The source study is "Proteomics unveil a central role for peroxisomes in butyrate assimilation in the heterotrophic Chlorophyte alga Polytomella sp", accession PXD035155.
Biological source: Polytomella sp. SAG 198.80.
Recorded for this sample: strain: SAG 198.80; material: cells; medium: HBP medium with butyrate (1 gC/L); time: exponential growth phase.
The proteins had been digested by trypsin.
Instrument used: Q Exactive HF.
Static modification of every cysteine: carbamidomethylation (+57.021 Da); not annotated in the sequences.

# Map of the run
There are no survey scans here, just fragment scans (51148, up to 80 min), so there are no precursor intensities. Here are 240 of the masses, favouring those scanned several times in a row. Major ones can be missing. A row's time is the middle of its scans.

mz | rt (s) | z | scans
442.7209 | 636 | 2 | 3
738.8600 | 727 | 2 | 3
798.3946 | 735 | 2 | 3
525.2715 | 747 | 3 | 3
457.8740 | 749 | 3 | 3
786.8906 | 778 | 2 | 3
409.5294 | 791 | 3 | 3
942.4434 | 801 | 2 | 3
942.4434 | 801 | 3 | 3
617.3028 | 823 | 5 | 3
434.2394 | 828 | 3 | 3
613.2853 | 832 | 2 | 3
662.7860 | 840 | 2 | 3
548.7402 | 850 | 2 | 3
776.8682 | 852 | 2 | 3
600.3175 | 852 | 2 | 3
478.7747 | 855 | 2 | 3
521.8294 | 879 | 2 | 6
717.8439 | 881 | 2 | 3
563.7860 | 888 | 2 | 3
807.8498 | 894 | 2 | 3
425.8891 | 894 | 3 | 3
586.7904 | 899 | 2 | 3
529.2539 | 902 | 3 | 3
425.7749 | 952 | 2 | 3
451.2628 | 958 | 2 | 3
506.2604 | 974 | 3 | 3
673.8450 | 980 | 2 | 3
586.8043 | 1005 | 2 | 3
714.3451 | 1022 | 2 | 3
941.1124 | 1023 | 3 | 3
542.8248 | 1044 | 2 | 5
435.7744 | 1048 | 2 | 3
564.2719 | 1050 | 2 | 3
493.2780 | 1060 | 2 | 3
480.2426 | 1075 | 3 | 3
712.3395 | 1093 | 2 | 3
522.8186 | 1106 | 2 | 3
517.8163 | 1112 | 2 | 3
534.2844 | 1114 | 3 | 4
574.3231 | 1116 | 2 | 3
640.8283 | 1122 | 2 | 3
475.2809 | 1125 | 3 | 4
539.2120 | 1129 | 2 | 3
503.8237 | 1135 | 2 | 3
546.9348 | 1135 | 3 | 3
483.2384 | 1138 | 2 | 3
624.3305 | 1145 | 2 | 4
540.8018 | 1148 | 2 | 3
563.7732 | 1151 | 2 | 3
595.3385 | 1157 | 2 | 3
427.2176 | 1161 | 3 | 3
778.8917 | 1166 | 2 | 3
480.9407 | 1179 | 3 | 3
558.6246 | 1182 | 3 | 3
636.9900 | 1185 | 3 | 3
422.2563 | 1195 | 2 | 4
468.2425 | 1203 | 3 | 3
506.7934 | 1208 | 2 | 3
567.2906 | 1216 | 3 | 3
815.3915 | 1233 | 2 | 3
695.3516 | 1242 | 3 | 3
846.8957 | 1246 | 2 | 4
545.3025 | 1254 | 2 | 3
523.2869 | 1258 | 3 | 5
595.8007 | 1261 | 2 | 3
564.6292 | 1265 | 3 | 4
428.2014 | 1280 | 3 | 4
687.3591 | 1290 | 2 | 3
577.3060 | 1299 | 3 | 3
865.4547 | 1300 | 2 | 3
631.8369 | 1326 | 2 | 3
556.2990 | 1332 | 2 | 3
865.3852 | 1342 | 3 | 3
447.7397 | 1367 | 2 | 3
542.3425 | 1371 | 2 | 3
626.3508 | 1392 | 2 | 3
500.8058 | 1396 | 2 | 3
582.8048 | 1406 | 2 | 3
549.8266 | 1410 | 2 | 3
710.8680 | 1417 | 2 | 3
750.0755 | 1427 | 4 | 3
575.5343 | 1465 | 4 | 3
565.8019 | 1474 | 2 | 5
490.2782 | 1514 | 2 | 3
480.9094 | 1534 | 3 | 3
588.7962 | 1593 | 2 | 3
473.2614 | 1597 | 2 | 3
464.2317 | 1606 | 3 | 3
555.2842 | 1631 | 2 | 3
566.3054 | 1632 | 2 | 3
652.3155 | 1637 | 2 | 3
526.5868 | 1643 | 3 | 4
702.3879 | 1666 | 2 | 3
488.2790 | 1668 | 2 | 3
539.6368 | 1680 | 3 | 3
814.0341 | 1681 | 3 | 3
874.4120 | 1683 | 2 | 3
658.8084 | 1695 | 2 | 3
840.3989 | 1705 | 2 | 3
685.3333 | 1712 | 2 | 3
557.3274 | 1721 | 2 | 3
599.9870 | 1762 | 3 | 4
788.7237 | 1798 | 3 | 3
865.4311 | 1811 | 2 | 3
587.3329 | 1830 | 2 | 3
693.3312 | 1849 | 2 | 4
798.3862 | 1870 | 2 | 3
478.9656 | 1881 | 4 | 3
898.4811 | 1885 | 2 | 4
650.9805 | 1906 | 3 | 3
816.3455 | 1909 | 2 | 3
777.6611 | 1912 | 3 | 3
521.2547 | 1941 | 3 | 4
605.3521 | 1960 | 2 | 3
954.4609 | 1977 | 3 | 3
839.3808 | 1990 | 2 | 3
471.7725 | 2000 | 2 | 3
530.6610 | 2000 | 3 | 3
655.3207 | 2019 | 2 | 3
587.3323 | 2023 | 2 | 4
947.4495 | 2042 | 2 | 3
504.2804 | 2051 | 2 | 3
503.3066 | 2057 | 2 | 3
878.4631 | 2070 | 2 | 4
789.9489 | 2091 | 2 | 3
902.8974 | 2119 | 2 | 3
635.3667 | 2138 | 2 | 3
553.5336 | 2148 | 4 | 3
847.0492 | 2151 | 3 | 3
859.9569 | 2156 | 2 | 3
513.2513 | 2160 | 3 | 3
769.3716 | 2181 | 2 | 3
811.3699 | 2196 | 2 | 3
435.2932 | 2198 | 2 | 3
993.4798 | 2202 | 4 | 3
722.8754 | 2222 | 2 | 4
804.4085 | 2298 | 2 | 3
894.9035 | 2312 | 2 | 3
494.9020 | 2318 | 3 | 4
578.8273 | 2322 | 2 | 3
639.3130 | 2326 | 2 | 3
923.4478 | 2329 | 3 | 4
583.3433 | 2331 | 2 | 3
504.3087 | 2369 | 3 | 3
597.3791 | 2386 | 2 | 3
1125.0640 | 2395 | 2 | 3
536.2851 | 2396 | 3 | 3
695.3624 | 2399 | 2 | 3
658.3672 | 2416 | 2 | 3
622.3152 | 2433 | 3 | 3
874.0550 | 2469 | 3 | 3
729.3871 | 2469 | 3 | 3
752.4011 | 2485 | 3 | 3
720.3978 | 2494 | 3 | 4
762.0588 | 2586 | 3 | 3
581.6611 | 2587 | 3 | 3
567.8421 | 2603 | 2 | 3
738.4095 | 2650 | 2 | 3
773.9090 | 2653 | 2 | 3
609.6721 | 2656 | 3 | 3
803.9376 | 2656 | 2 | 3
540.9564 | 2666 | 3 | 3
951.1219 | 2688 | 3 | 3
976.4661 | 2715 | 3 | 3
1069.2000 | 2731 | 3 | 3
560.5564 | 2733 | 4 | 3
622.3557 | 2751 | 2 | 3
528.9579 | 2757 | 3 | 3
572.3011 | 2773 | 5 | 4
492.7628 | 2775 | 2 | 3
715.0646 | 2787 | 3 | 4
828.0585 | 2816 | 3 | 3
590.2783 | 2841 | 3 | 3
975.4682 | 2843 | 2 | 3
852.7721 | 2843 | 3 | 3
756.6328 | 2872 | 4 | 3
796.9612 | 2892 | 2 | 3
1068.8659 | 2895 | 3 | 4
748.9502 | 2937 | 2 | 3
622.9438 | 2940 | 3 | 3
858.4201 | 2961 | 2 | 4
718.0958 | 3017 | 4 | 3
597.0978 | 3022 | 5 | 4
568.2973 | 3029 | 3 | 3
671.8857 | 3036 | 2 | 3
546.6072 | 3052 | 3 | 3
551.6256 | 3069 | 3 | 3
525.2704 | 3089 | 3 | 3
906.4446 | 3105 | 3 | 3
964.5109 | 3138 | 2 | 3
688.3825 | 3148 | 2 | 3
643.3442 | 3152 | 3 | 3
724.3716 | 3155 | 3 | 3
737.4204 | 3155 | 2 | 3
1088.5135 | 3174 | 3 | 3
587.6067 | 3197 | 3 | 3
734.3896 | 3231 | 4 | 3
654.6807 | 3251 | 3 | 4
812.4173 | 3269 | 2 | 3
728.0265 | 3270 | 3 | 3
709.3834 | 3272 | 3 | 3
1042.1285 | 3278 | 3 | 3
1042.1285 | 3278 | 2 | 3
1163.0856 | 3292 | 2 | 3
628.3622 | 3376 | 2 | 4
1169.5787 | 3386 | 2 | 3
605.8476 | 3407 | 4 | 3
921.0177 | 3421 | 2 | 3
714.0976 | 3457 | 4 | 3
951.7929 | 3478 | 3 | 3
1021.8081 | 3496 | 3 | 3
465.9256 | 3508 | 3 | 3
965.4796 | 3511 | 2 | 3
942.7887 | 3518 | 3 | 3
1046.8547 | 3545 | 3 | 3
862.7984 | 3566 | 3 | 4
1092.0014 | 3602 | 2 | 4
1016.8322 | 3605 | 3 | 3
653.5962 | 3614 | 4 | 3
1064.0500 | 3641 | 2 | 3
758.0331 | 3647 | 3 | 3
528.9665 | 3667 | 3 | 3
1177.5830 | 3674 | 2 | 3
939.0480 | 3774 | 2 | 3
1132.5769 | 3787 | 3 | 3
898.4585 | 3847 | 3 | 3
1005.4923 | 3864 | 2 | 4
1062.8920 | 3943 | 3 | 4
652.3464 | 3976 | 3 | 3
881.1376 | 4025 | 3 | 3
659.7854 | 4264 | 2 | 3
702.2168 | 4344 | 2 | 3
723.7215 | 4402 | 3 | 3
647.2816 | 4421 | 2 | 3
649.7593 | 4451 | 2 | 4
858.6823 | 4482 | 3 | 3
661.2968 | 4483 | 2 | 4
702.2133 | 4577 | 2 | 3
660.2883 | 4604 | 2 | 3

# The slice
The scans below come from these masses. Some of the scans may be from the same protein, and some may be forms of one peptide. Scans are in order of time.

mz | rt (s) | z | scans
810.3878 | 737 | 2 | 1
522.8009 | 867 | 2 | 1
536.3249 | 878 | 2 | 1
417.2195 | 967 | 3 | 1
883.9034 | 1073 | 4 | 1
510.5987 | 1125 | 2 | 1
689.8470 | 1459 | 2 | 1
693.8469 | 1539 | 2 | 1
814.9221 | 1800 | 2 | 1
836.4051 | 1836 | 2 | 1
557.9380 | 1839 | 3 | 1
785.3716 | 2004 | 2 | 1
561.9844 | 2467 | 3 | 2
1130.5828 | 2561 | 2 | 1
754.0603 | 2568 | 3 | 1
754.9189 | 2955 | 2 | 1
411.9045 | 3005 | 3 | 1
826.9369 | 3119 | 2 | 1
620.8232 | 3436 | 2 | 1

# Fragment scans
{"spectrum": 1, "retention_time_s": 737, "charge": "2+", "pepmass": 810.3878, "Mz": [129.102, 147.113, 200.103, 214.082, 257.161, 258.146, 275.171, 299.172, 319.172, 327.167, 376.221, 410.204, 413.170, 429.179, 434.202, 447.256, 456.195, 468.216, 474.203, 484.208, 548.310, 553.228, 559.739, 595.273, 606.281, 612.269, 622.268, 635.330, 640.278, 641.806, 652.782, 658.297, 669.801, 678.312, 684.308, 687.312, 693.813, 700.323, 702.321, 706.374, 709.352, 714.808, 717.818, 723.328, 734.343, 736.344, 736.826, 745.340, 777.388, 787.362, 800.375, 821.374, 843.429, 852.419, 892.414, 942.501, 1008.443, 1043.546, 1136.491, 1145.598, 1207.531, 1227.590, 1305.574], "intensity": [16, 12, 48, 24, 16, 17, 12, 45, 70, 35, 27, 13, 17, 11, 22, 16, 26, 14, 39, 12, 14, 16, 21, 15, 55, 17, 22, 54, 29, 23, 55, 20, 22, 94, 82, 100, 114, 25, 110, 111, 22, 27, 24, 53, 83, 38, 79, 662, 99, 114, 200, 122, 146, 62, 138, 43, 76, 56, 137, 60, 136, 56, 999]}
Top candidate: no peptide assigned

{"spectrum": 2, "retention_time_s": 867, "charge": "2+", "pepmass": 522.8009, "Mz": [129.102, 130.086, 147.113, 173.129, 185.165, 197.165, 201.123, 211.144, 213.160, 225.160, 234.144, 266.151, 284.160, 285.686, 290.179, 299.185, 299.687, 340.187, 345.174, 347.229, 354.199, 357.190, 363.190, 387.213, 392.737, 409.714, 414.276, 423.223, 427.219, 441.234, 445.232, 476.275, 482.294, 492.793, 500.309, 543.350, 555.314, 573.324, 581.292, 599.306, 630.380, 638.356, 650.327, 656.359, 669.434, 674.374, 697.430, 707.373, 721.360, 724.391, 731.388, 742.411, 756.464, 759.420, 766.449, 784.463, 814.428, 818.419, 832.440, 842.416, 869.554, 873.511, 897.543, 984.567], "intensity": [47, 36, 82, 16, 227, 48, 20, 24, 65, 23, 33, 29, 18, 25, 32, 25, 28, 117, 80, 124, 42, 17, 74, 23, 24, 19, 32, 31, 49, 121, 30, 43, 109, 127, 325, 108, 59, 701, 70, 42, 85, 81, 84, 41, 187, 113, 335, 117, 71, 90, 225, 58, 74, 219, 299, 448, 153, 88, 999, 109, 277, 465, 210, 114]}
Top candidate: LVTGTPLESK (confidence 99%)
From: superoxide dismutase (PPAR00522_LOCUS9956, A0A7S0YFL5, Polytomella parva)
What each peak is: [(832.44, "y8"), (573.32, "y5"), (185.17, "a2"), (731.39, "y7"), (814.43, "y8-H2O"), (441.23, "internal-TPLE"), (340.19, "internal-PLE"), (674.37, "y6"), (147.11, "y1"), (345.17, "y3-H2O"), (363.19, "y3"), (213.16, "b2"), (555.31, "y5-H2O"), (427.22, "internal-PLES"), (129.10, "y1-H2O"), (476.28, "y4"), (656.36, "y6-H2O"), (130.09, "y1-NH3"), (234.14, "y2"), (357.19, "y7-H2O^2")]

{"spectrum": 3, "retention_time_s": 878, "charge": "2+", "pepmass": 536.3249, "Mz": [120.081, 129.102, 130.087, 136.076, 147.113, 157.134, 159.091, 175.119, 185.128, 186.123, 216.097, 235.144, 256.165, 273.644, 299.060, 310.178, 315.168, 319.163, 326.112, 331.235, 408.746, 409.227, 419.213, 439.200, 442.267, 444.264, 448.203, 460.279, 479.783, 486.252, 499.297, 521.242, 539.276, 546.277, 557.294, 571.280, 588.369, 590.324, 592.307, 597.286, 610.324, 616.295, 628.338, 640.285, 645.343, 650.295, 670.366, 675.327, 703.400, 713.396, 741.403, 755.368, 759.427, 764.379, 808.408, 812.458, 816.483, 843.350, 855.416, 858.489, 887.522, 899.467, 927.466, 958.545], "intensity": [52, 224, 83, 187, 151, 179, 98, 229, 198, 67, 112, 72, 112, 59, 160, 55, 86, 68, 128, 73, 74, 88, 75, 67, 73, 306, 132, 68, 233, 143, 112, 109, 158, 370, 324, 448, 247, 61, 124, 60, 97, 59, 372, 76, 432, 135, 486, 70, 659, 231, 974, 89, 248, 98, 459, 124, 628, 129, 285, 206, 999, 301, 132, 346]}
Top candidate: LAALDKELAK (confidence 99%)
From: Uncharacterized protein (PPAR00522_LOCUS10826, A0A7S0UX72, Polytomella parva)
What each peak is: [(887.52, "y8"), (703.40, "y6"), (816.48, "y7"), (444.26, "y8^2"), (588.37, "y5"), (479.78, "y9^2"), (129.10, "y1-H2O"), (185.13, "b2"), (157.13, "a2"), (147.11, "y1"), (256.17, "b3"), (130.09, "y1-NH3"), (408.75, "y7^2"), (442.27, "y4-H2O"), (331.24, "y3"), (460.28, "y4")]

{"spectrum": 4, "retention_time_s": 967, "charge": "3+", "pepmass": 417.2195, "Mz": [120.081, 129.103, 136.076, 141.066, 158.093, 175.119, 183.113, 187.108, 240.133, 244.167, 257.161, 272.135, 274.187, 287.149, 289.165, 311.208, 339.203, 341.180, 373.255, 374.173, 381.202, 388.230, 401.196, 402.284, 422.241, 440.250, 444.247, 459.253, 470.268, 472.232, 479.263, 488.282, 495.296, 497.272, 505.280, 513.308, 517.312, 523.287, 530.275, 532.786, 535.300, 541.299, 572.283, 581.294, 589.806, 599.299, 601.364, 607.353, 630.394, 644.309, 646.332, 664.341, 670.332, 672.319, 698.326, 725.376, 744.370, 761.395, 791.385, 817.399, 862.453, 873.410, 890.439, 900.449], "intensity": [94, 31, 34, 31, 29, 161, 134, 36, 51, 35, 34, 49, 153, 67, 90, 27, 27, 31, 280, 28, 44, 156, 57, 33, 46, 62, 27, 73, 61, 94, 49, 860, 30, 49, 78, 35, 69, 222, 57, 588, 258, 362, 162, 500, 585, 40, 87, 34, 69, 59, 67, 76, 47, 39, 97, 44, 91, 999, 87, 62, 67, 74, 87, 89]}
Top candidate: ANFRPEFVNR (confidence 99%)
From: Uncharacterized protein (PPAR00522_LOCUS10826, A0A7S0UX72, Polytomella parva)
What each peak is: [(761.40, "y6"), (532.79, "y8^2"), (589.81, "y9^2"), (581.29, "y9-NH3^2"), (535.30, "y4"), (175.12, "y1"), (388.23, "y3"), (698.33, "b6-NH3"), (120.08, "Imm-F"), (472.23, "b4-NH3"), (744.37, "y6-NH3"), (289.17, "y2"), (664.34, "y5"), (459.25, "y7^2"), (646.33, "y5-H2O"), (530.28, "internal-FRPE"), (272.14, "y2-NH3"), (381.20, "y6^2"), (158.09, "a2"), (374.17, "internal-PEF")]

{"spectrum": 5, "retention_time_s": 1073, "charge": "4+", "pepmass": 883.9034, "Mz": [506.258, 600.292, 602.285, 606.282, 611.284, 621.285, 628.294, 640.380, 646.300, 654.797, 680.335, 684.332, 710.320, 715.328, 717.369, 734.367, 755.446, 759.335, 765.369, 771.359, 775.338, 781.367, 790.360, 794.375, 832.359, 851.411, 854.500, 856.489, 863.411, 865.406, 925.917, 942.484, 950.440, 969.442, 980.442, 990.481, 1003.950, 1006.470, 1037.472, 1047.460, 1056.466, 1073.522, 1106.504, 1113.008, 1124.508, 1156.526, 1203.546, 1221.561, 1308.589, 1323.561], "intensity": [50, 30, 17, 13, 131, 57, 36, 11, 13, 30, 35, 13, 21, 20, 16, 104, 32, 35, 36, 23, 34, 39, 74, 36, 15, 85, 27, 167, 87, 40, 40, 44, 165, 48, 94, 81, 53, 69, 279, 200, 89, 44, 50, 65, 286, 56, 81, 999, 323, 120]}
Top candidate: GLSDGLHNADGGGGDGKAPSSSSSLSPSSSELDETTR (confidence 99%)
From: Uncharacterized protein (PPAR00522_LOCUS10826, A0A7S0UX72, Polytomella parva)
What each peak is: [(1221.56, "y11"), (1308.59, "y12"), (1124.51, "y10"), (1037.47, "b11"), (1047.46, "b24-H2O^2"), (950.44, "y8"), (611.28, "y11^2"), (1323.56, "b15"), (734.37, "y6"), (980.44, "b10"), (1056.47, "b24^2"), (863.41, "y7"), (1203.55, "y11-H2O"), (790.36, "b18^2"), (1113.01, "b25^2"), (621.29, "y5"), (1156.53, "b26^2"), (1003.95, "b23-H2O^2"), (1106.50, "y10-H2O"), (506.26, "y4"), (969.44, "b22^2"), (925.92, "b21^2"), (865.41, "b9"), (794.38, "b8"), (680.34, "b7"), (654.80, "y12^2"), (771.36, "b26^3"), (602.29, "y11-H2O^2")]

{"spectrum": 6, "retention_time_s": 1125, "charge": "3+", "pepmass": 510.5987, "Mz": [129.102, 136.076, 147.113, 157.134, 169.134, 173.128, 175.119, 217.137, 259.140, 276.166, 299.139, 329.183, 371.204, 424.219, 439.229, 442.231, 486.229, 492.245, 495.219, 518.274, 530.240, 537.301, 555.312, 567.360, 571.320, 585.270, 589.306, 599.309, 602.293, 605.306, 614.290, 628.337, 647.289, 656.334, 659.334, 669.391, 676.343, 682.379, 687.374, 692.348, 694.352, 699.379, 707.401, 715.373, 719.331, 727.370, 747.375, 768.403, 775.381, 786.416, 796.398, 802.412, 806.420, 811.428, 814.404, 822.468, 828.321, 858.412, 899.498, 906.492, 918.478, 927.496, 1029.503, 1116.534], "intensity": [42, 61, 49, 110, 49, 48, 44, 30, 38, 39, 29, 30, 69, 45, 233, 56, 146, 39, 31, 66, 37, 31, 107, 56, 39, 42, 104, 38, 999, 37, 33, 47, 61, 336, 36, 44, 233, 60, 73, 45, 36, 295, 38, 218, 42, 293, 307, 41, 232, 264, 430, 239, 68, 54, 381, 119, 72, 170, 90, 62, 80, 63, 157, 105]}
Top candidate: ERAELGASIYYTR isolated at M+1 (confidence 99%)
From: Cytochrome b-c1 complex subunit 7 (PPAR00522_LOCUS2184, A0A6U0U149, Polytomella parva)
What each peak is: [(602.29, "y4"), (796.40, "b8-H2O"), (814.40, "b8"), (656.33, "b6"), (699.38, "a7"), (727.37, "b7"), (802.41, "y6"), (439.23, "y3"), (715.37, "y5"), (486.23, "b4"), (899.50, "a9"), (927.50, "b9"), (136.08, "Imm-Y"), (628.34, "a6"), (175.12, "y1"), (585.27, "y4-NH3"), (276.17, "y2"), (571.32, "a5"), (259.14, "y2-NH3"), (599.31, "b5"), (329.18, "internal-LGAS")]

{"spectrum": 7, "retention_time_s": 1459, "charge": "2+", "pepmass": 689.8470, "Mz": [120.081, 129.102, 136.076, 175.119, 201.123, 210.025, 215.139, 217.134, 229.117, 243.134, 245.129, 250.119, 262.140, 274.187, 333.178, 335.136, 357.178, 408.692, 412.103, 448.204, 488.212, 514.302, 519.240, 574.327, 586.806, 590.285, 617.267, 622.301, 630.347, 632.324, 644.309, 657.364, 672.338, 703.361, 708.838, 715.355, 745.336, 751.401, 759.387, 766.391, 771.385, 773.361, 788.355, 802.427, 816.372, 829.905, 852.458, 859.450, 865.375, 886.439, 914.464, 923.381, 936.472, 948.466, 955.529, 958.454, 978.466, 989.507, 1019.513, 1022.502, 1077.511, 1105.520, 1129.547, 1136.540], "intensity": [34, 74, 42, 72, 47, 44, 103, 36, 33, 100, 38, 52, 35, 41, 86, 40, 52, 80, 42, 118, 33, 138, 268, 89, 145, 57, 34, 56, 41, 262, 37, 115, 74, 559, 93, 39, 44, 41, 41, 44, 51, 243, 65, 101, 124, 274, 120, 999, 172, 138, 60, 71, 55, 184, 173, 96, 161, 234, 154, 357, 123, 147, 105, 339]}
Top candidate: LENYGVALADADK (confidence 99%)
From: protein-serine/threonine phosphatase (PPAR00522_LOCUS8211, A0A7S0V1I2, Polytomella parva)
What each peak is: [(859.45, "y9"), (703.36, "y7"), (1022.50, "y10"), (519.24, "y5"), (632.32, "y6"), (448.20, "y4"), (215.14, "a2"), (802.43, "y8"), (243.13, "b2"), (333.18, "y3"), (129.10, "y1-H2O"), (914.46, "b9-NH3"), (357.18, "b3"), (136.08, "Imm-Y"), (335.14, "internal-NYG"), (262.14, "y2")]

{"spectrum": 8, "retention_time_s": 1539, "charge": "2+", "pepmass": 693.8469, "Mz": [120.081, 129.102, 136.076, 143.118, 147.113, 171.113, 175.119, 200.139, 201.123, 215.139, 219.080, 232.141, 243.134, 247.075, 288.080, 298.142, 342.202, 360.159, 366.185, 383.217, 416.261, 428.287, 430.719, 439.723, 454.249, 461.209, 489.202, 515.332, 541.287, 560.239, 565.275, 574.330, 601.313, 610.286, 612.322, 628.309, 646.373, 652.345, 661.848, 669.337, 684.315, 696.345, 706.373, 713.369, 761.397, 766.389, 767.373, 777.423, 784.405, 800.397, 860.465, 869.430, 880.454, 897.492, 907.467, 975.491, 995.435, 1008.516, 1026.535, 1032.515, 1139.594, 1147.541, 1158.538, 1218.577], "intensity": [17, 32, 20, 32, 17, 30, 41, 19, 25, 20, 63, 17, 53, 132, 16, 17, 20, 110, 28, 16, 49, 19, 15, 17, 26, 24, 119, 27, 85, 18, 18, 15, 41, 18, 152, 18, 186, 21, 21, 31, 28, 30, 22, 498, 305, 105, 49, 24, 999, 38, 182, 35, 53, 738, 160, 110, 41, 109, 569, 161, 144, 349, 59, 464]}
Top candidate: DMLEIATASAHAR isolated at M+1 (confidence 99%)
From: Uncharacterized protein (PPAR00522_LOCUS10826, A0A7S0UX72, Polytomella parva)
What each peak is: [(784.41, "y8"), (897.49, "y9"), (1026.54, "y10"), (713.37, "y7"), (612.32, "y6"), (247.08, "b2"), (489.20, "b4"), (360.16, "b3"), (1008.52, "y10-H2O"), (766.39, "y8-H2O"), (541.29, "y5"), (219.08, "a2"), (243.13, "internal-LE"), (767.37, "y8-NH3"), (175.12, "y1"), (696.35, "y7-NH3"), (366.19, "y3-NH3"), (454.25, "y4"), (461.21, "a4"), (215.14, "internal-LE-CO"), (383.22, "y3")]

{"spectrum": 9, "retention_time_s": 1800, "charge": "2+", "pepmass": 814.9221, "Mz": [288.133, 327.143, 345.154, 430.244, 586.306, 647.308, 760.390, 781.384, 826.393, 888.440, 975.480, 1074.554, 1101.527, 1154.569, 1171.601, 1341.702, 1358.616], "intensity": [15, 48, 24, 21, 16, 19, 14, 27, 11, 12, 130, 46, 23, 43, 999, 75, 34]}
Top candidate: WTGIPVSQLQQSER (confidence 99%)
From: Uncharacterized protein (PPAR00522_LOCUS10826, A0A7S0UX72, Polytomella parva)
What each peak is: [(1171.60, "y10"), (975.48, "y8"), (1341.70, "y12"), (327.14, "b3-H2O"), (1074.55, "y9"), (1154.57, "y10-NH3"), (345.15, "b3"), (647.31, "y5"), (586.31, "y10^2"), (288.13, "b2"), (760.39, "y6"), (888.44, "y7")]

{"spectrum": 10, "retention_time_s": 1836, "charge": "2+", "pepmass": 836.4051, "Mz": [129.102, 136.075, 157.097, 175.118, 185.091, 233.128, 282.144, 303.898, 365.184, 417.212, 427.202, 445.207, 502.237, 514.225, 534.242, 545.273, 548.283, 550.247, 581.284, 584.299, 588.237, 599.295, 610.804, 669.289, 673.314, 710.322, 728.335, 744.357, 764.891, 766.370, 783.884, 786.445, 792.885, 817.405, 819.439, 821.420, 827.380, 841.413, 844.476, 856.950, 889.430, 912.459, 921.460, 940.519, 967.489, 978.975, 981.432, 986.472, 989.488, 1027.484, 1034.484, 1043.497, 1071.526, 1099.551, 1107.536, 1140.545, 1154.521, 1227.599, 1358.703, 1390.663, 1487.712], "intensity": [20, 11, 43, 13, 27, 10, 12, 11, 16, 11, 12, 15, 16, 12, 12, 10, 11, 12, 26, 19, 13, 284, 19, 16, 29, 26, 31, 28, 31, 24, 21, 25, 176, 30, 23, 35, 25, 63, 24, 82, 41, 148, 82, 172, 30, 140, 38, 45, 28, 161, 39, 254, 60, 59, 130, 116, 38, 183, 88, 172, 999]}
Top candidate: SPPYSLDALEPHMSK (confidence 99%)
From: superoxide dismutase (PPAR00522_LOCUS9956, A0A7S0YFL5, Polytomella parva)
What each peak is: [(1487.71, "y13"), (599.30, "y5"), (1227.60, "y11"), (792.89, "y14^2"), (1390.66, "y12"), (1027.48, "y9"), (912.46, "y8"), (841.41, "y7"), (157.10, "a2"), (728.34, "y6"), (673.31, "internal-PPYSLD"), (744.36, "y13^2"), (185.09, "b2"), (581.28, "y5-H2O"), (710.32, "y6-H2O"), (783.88, "y14-H2O^2"), (129.10, "y1-H2O"), (365.18, "y3"), (502.24, "y4"), (445.21, "b4"), (282.14, "b3"), (514.23, "b5-H2O"), (417.21, "a4"), (136.08, "Imm-Y")]

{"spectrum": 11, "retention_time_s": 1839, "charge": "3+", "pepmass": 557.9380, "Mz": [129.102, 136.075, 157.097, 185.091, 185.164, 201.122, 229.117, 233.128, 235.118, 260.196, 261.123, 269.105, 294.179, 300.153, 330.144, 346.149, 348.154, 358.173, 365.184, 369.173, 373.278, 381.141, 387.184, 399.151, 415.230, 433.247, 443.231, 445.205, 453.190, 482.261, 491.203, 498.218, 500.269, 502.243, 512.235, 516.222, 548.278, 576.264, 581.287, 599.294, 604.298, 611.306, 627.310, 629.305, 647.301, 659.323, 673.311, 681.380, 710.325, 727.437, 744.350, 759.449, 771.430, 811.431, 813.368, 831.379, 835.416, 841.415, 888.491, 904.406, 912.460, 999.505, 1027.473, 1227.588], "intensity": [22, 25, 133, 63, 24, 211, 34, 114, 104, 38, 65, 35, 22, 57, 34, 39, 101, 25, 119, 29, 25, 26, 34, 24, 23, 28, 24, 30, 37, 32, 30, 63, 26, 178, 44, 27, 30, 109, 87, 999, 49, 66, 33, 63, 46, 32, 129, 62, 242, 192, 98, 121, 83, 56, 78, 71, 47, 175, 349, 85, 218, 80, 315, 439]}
The same neutral mass as scan 10, in a different charge state and at about the same time. The peaks in common include scan 10's y3, y4, y5, y7, y8, y9, y11 and y13^2.
Top candidate: SPPYSLDALEPHMSK (confidence 99%)
From: superoxide dismutase (PPAR00522_LOCUS9956, A0A7S0YFL5, Polytomella parva)
What each peak is: [(599.29, "y5"), (1227.59, "y11"), (1027.47, "y9"), (710.33, "y6-H2O"), (912.46, "y8"), (201.12, "internal-SL"), (502.24, "y4"), (841.42, "y7"), (157.10, "a2"), (673.31, "internal-PPYSLD"), (365.18, "y3"), (233.13, "internal-PY-CO"), (576.26, "internal-PYSLD"), (235.12, "internal-PH"), (348.15, "y3-NH3"), (744.35, "y13^2"), (581.29, "y5-H2O"), (813.37, "b8-H2O"), (831.38, "b8"), (261.12, "internal-PY"), (185.09, "b2"), (300.15, "y5^2"), (647.30, "internal-PYSLDA"), (453.19, "internal-PHMS"), (269.11, "internal-HM"), (387.18, "internal-SLDA"), (229.12, "internal-LD"), (627.31, "b6-H2O"), (445.21, "b4"), (136.08, "Imm-Y"), (358.17, "internal-PPY"), (129.10, "y1-H2O")]

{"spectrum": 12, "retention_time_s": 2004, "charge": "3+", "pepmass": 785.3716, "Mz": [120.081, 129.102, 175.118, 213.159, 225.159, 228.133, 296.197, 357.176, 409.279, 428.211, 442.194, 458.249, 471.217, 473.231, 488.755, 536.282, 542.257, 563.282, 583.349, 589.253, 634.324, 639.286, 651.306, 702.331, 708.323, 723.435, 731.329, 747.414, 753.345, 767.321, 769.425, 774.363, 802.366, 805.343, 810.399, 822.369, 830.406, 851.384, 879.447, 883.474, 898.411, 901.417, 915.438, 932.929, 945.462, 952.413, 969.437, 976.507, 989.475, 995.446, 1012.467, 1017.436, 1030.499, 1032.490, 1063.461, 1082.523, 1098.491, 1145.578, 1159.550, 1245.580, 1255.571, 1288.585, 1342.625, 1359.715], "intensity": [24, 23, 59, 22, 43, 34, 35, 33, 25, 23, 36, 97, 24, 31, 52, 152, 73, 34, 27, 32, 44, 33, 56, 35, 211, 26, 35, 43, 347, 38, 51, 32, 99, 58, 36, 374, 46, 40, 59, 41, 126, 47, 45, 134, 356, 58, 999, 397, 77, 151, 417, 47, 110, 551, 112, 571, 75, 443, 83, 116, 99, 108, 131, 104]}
Top candidate: LNENPSKDNPYLFNGDFVDR (confidence 99%)
From: protein-serine/threonine phosphatase (PPAR00522_LOCUS8211, A0A7S0V1I2, Polytomella parva)
What each peak is: [(969.44, "y8"), (1082.52, "y9"), (1012.47, "b9"), (822.37, "y7"), (708.32, "y6"), (536.28, "y4"), (995.45, "b9-NH3"), (1342.63, "y11"), (898.41, "b8"), (1245.58, "y10"), (542.26, "internal-PSKDN"), (175.12, "y1"), (805.34, "y7-NH3"), (952.41, "y8-NH3"), (651.31, "y5"), (228.13, "b2"), (357.18, "b3"), (120.08, "Imm-F"), (471.22, "b4"), (428.21, "internal-PSKD")]

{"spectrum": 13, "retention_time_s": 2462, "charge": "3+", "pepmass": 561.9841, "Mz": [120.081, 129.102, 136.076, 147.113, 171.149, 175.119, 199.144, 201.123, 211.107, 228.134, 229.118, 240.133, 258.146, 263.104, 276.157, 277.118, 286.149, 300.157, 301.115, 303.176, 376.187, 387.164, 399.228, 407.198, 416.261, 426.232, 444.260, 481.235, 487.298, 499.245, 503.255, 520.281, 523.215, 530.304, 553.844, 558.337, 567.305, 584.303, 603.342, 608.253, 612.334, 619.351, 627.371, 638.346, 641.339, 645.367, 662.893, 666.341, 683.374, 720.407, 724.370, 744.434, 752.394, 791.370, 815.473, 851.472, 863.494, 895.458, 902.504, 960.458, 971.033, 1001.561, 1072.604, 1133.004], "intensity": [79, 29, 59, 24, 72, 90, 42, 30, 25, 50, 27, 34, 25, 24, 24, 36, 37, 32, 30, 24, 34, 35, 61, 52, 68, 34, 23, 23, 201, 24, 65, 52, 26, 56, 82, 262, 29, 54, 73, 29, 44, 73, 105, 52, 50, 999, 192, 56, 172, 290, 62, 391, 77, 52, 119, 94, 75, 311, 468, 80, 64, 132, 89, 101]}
Top candidate: VVGQDLAVSAVSAAIQR (confidence 99%)
From: Uncharacterized protein (PPAR00522_LOCUS10826, A0A7S0UX72, Polytomella parva)
What each peak is: [(645.37, "y6"), (902.50, "y9"), (744.43, "y7"), (558.34, "y5"), (487.30, "y4"), (683.37, "b7"), (1001.56, "y10"), (815.47, "y8"), (851.47, "b9-H2O"), (175.12, "y1"), (1072.60, "y11"), (171.15, "a2"), (416.26, "y3"), (399.23, "y3-NH3"), (666.34, "b7-NH3"), (612.33, "b6"), (199.14, "b2"), (286.15, "y2-NH3"), (240.13, "internal-AVS-H2O"), (300.16, "internal-DLA"), (301.12, "internal-GQD"), (201.12, "internal-DL-CO"), (229.12, "internal-DL"), (258.15, "internal-AVS"), (303.18, "y2"), (499.25, "b5"), (481.24, "b5-H2O")]

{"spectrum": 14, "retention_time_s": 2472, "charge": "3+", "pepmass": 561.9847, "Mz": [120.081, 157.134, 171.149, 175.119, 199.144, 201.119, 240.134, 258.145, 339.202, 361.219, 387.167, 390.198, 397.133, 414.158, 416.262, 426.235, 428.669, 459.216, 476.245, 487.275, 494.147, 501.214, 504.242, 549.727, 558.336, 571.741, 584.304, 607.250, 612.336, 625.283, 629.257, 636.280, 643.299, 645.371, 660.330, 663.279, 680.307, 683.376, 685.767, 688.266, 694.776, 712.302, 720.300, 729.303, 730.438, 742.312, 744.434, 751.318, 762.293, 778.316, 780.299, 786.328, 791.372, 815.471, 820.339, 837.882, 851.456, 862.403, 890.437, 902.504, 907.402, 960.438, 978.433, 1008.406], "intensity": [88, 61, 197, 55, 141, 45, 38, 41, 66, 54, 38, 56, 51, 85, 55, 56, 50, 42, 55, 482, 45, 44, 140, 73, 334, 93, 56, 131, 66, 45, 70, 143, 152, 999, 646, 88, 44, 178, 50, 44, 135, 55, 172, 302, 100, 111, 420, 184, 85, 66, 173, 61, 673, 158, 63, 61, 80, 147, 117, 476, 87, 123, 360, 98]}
The same precursor as scan 13 and at about the same time. Shared peaks include scan 13's b7, y1, y3, y5, y6, y7, y8 and y9.
Top candidate: VVGQDLAVSAVSAAIQR (confidence 99%)
From: Uncharacterized protein (PPAR00522_LOCUS10826, A0A7S0UX72, Polytomella parva)
What each peak is: [(645.37, "y6"), (902.50, "y9"), (744.43, "y7"), (558.34, "y5"), (171.15, "a2"), (683.38, "b7"), (815.47, "y8"), (199.14, "b2"), (851.46, "b9-H2O"), (612.34, "b6"), (416.26, "y3"), (175.12, "y1"), (258.15, "internal-AVS"), (240.13, "internal-AVS-H2O")]

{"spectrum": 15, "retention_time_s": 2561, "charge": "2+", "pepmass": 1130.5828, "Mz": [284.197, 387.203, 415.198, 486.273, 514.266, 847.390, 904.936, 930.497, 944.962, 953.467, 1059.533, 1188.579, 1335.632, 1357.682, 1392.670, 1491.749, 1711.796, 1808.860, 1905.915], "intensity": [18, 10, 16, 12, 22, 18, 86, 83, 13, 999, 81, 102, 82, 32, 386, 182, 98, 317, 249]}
Top candidate: LIGAPPGYVGFEEGGQLTEAVR (confidence 90%)
From: Uncharacterized protein (PPAR00522_LOCUS10826, A0A7S0UX72, Polytomella parva)
What each peak is: [(953.47, "y18^2"), (1392.67, "y13"), (1808.86, "y17"), (1905.92, "y18"), (1491.75, "y14"), (1188.58, "y11"), (1711.80, "y16"), (904.94, "y17^2"), (930.50, "y9"), (1335.63, "y12"), (1059.53, "y10"), (514.27, "internal-PPGYV"), (284.20, "b3"), (847.39, "y16-H2O^2"), (415.20, "internal-PPGY"), (944.96, "y18-NH3^2")]

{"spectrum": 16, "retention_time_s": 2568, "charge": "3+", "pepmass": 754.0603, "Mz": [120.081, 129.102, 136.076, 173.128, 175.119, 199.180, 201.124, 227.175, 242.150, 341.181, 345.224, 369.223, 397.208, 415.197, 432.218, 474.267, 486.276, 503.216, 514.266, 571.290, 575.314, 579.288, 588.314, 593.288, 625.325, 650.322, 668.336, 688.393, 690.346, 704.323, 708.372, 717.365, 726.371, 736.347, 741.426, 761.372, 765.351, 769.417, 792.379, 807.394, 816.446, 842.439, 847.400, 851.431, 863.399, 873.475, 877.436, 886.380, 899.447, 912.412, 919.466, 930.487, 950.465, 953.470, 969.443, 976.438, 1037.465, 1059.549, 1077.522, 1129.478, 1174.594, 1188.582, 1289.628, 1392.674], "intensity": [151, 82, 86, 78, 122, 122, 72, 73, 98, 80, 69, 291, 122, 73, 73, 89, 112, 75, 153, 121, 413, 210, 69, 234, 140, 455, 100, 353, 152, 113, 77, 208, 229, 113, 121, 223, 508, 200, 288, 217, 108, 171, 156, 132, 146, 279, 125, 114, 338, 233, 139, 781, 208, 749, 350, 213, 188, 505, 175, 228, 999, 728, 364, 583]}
The same neutral mass as scan 15, in a different charge state and at about the same time. The peaks in common include scan 15's y9, y10, y11, y13 and y18^2.
Top candidate: LIGAPPGYVGFEEGGQLTEAVR (confidence 99%)
From: Uncharacterized protein (PPAR00522_LOCUS10826, A0A7S0UX72, Polytomella parva)
What each peak is: [(930.49, "y9"), (953.47, "y18^2"), (1188.58, "y11"), (1392.67, "y13"), (1059.55, "y10"), (575.31, "y5"), (688.39, "y6"), (873.48, "y8"), (769.42, "b8"), (847.40, "y16-H2O^2"), (514.27, "internal-PPGYV"), (120.08, "Imm-F"), (199.18, "a2"), (175.12, "y1"), (571.29, "internal-PPGYVG"), (741.43, "a8"), (816.45, "y7"), (668.34, "y12^2"), (242.15, "internal-IGA"), (474.27, "y4"), (136.08, "Imm-Y"), (227.18, "b2"), (415.20, "internal-PPGY"), (345.22, "y3")]

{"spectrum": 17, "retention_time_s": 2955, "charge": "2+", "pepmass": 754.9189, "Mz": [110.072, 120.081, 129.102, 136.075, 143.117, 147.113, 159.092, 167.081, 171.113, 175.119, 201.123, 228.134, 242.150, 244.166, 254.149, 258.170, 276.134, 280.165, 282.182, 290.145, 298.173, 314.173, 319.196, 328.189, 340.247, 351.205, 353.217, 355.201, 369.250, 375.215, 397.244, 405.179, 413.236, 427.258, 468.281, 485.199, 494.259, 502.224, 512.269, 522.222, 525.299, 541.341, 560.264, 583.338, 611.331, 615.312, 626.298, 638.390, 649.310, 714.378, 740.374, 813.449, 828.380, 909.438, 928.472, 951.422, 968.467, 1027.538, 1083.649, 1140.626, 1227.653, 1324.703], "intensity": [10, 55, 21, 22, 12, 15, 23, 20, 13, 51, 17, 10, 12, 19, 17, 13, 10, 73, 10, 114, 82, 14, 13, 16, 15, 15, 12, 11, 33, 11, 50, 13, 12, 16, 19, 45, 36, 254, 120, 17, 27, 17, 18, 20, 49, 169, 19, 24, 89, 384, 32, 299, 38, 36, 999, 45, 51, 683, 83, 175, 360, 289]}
Top candidate: ALPSLVDVVIPDDR (confidence 99%)
From: protein-serine/threonine phosphatase (PPAR00522_LOCUS8211, A0A7S0V1I2, Polytomella parva)
What each peak is: [(928.47, "y8"), (1027.54, "y9"), (714.38, "y6"), (1227.65, "y11"), (813.45, "y7"), (1324.70, "y12"), (502.22, "y4"), (1140.63, "y10"), (615.31, "y5"), (512.27, "internal-PSLVD"), (290.15, "y2"), (298.17, "internal-LPS"), (280.17, "internal-LPS-H2O"), (175.12, "y1"), (397.24, "internal-PSLV"), (485.20, "y4-NH3"), (201.12, "internal-SL"), (427.26, "internal-LVDV"), (328.19, "internal-LVD"), (351.21, "b4-H2O"), (314.17, "internal-VDV"), (405.18, "y3"), (413.24, "internal-VDVV"), (282.18, "b3")]

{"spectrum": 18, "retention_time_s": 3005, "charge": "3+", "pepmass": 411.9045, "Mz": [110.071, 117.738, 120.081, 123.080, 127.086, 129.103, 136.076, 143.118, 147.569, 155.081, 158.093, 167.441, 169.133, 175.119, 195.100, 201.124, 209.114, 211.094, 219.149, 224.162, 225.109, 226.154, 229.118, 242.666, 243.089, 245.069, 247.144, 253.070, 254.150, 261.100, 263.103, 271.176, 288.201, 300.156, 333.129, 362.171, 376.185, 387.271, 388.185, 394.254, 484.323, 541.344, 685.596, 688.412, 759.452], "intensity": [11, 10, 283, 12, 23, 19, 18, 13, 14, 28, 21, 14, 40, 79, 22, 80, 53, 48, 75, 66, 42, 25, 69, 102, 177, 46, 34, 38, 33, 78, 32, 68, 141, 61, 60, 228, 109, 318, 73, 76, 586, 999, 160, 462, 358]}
Top candidate: VFDLAFGPVIR (confidence 99%)
From: Cytochrome b-c1 complex subunit 7 (PPAR00522_LOCUS2184, A0A6U0U149, Polytomella parva)
What each peak is: [(541.34, "y5"), (484.32, "y4"), (688.41, "y6"), (759.45, "y7"), (387.27, "y3"), (120.08, "Imm-F"), (362.17, "b3"), (288.20, "y2"), (376.19, "internal-FDL"), (242.67, "y4^2"), (201.12, "internal-DL-CO"), (175.12, "y1"), (219.15, "a2"), (229.12, "internal-DL"), (271.18, "y5^2"), (300.16, "internal-DLA"), (247.14, "b2"), (254.15, "internal-GPV"), (263.10, "internal-FD"), (155.08, "internal-GP"), (127.09, "internal-GP-CO"), (158.09, "y1-NH3")]

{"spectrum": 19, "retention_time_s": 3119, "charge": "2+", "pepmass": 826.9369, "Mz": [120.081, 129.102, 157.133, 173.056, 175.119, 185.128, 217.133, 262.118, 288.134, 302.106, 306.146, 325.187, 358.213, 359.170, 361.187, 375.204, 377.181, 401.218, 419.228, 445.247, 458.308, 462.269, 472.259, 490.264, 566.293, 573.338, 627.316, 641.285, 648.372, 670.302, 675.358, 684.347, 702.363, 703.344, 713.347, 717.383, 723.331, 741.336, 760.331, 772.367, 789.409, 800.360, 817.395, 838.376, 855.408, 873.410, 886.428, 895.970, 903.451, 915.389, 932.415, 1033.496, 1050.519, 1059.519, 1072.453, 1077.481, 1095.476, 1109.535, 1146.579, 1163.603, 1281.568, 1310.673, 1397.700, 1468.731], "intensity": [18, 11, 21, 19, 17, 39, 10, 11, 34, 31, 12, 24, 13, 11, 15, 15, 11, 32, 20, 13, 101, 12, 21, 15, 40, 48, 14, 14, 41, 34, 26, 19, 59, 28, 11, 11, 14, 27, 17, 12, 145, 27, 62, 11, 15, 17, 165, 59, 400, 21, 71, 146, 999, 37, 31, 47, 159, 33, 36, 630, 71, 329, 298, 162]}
Top candidate: ALASFLFNSEDAIVR (confidence 99%)
From: Uncharacterized protein (PPAR00522_LOCUS10826, A0A7S0UX72, Polytomella parva)
What each peak is: [(1050.52, "y9"), (1163.60, "y10"), (903.45, "y8"), (1310.67, "y11"), (1397.70, "y12"), (886.43, "y8-NH3"), (1468.73, "y13"), (1033.50, "y9-NH3"), (789.41, "y7"), (458.31, "y4"), (573.34, "y5"), (185.13, "b2"), (1146.58, "y10-NH3"), (288.13, "internal-ASF-H2O"), (325.19, "b4-H2O"), (157.13, "a2"), (472.26, "b5-H2O"), (419.23, "internal-LASF"), (120.08, "Imm-F"), (175.12, "y1"), (375.20, "internal-LFN"), (490.26, "b5"), (306.15, "internal-ASF"), (462.27, "a5"), (262.12, "internal-FN")]

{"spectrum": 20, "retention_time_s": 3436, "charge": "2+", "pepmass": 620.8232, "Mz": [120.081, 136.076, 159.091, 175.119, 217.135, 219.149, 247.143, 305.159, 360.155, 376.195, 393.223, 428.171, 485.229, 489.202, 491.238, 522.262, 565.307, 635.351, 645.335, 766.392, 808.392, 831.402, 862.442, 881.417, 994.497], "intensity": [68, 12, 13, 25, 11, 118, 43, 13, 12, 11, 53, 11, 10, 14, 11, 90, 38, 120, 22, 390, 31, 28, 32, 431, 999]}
Top candidate: FVLDMIEAFR (confidence 99%)
From: protein-serine/threonine phosphatase (PPAR00522_LOCUS8211, A0A7S0V1I2, Polytomella parva)
What each peak is: [(994.50, "y8"), (881.42, "y7"), (766.39, "y6"), (635.35, "y5"), (219.15, "a2"), (522.26, "y4"), (120.08, "Imm-F"), (393.22, "y3"), (247.14, "b2"), (175.12, "y1"), (489.20, "internal-DMIE"), (305.16, "y2-NH3"), (360.16, "internal-LDM"), (376.20, "y3-NH3")]

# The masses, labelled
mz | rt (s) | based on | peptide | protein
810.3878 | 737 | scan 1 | unknown | -
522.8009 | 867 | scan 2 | LVTGTPLESK | superoxide dismutase (A0A7S0YFL5)
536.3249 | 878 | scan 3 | LAALDKELAK | Uncharacterized protein (A0A7S0UX72)
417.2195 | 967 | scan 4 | ANFRPEFVNR | Uncharacterized protein (A0A7S0UX72)
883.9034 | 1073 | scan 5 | GLSDGLHNADGGGGDGKAPSSSSSLSPSSSELDETTR | Uncharacterized protein (A0A7S0UX72)
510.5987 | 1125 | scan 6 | ERAELGASIYYTR isolated at M+1 | Cytochrome b-c1 complex subunit 7 (A0A6U0U149)
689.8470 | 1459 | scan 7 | LENYGVALADADK | protein-serine/threonine phosphatase (A0A7S0V1I2)
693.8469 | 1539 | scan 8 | DMLEIATASAHAR isolated at M+1 | Uncharacterized protein (A0A7S0UX72)
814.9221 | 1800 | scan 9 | WTGIPVSQLQQSER | Uncharacterized protein (A0A7S0UX72)
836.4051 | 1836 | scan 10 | SPPYSLDALEPHMSK | superoxide dismutase (A0A7S0YFL5)
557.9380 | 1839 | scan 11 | SPPYSLDALEPHMSK | superoxide dismutase (A0A7S0YFL5)
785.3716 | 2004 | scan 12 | LNENPSKDNPYLFNGDFVDR | protein-serine/threonine phosphatase (A0A7S0V1I2)
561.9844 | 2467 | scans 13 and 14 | VVGQDLAVSAVSAAIQR | Uncharacterized protein (A0A7S0UX72)
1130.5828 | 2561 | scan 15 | LIGAPPGYVGFEEGGQLTEAVR | Uncharacterized protein (A0A7S0UX72)
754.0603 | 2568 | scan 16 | LIGAPPGYVGFEEGGQLTEAVR | Uncharacterized protein (A0A7S0UX72)
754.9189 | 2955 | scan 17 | ALPSLVDVVIPDDR | protein-serine/threonine phosphatase (A0A7S0V1I2)
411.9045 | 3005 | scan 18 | VFDLAFGPVIR | Cytochrome b-c1 complex subunit 7 (A0A6U0U149)
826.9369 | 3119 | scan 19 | ALASFLFNSEDAIVR | Uncharacterized protein (A0A7S0UX72)
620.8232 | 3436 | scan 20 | FVLDMIEAFR | protein-serine/threonine phosphatase (A0A7S0V1I2)

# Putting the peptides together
- Scans 2, 10 and 11: 2 peptides of superoxide dismutase (PPAR00522_LOCUS9956, A0A7S0YFL5, Polytomella parva). These scans cover residues 35-49 and 70-79 of its 91 residues.
- Scans 3, 4, 5, 8, 9, 13, 14, 15, 16 and 19: 8 peptides of Uncharacterized protein (PPAR00522_LOCUS10826, A0A7S0UX72, Polytomella parva). These scans cover residues 185-194, 321-334, 348-364, 395-409, 424-445, 502-514, 532-568 and 581-590 of its 806 residues.
- Scans 6 and 18: 2 peptides of Cytochrome b-c1 complex subunit 7 (PPAR00522_LOCUS2184, A0A6U0U149, Polytomella parva). These scans cover residues 7-17 and 106-118 of its 122 residues.
- Scans 7, 12, 17 and 20: 4 peptides of protein-serine/threonine phosphatase (PPAR00522_LOCUS8211, A0A7S0V1I2, Polytomella parva). These scans cover residues 110-122, 229-238, 261-274 and 295-314 of its 536 residues.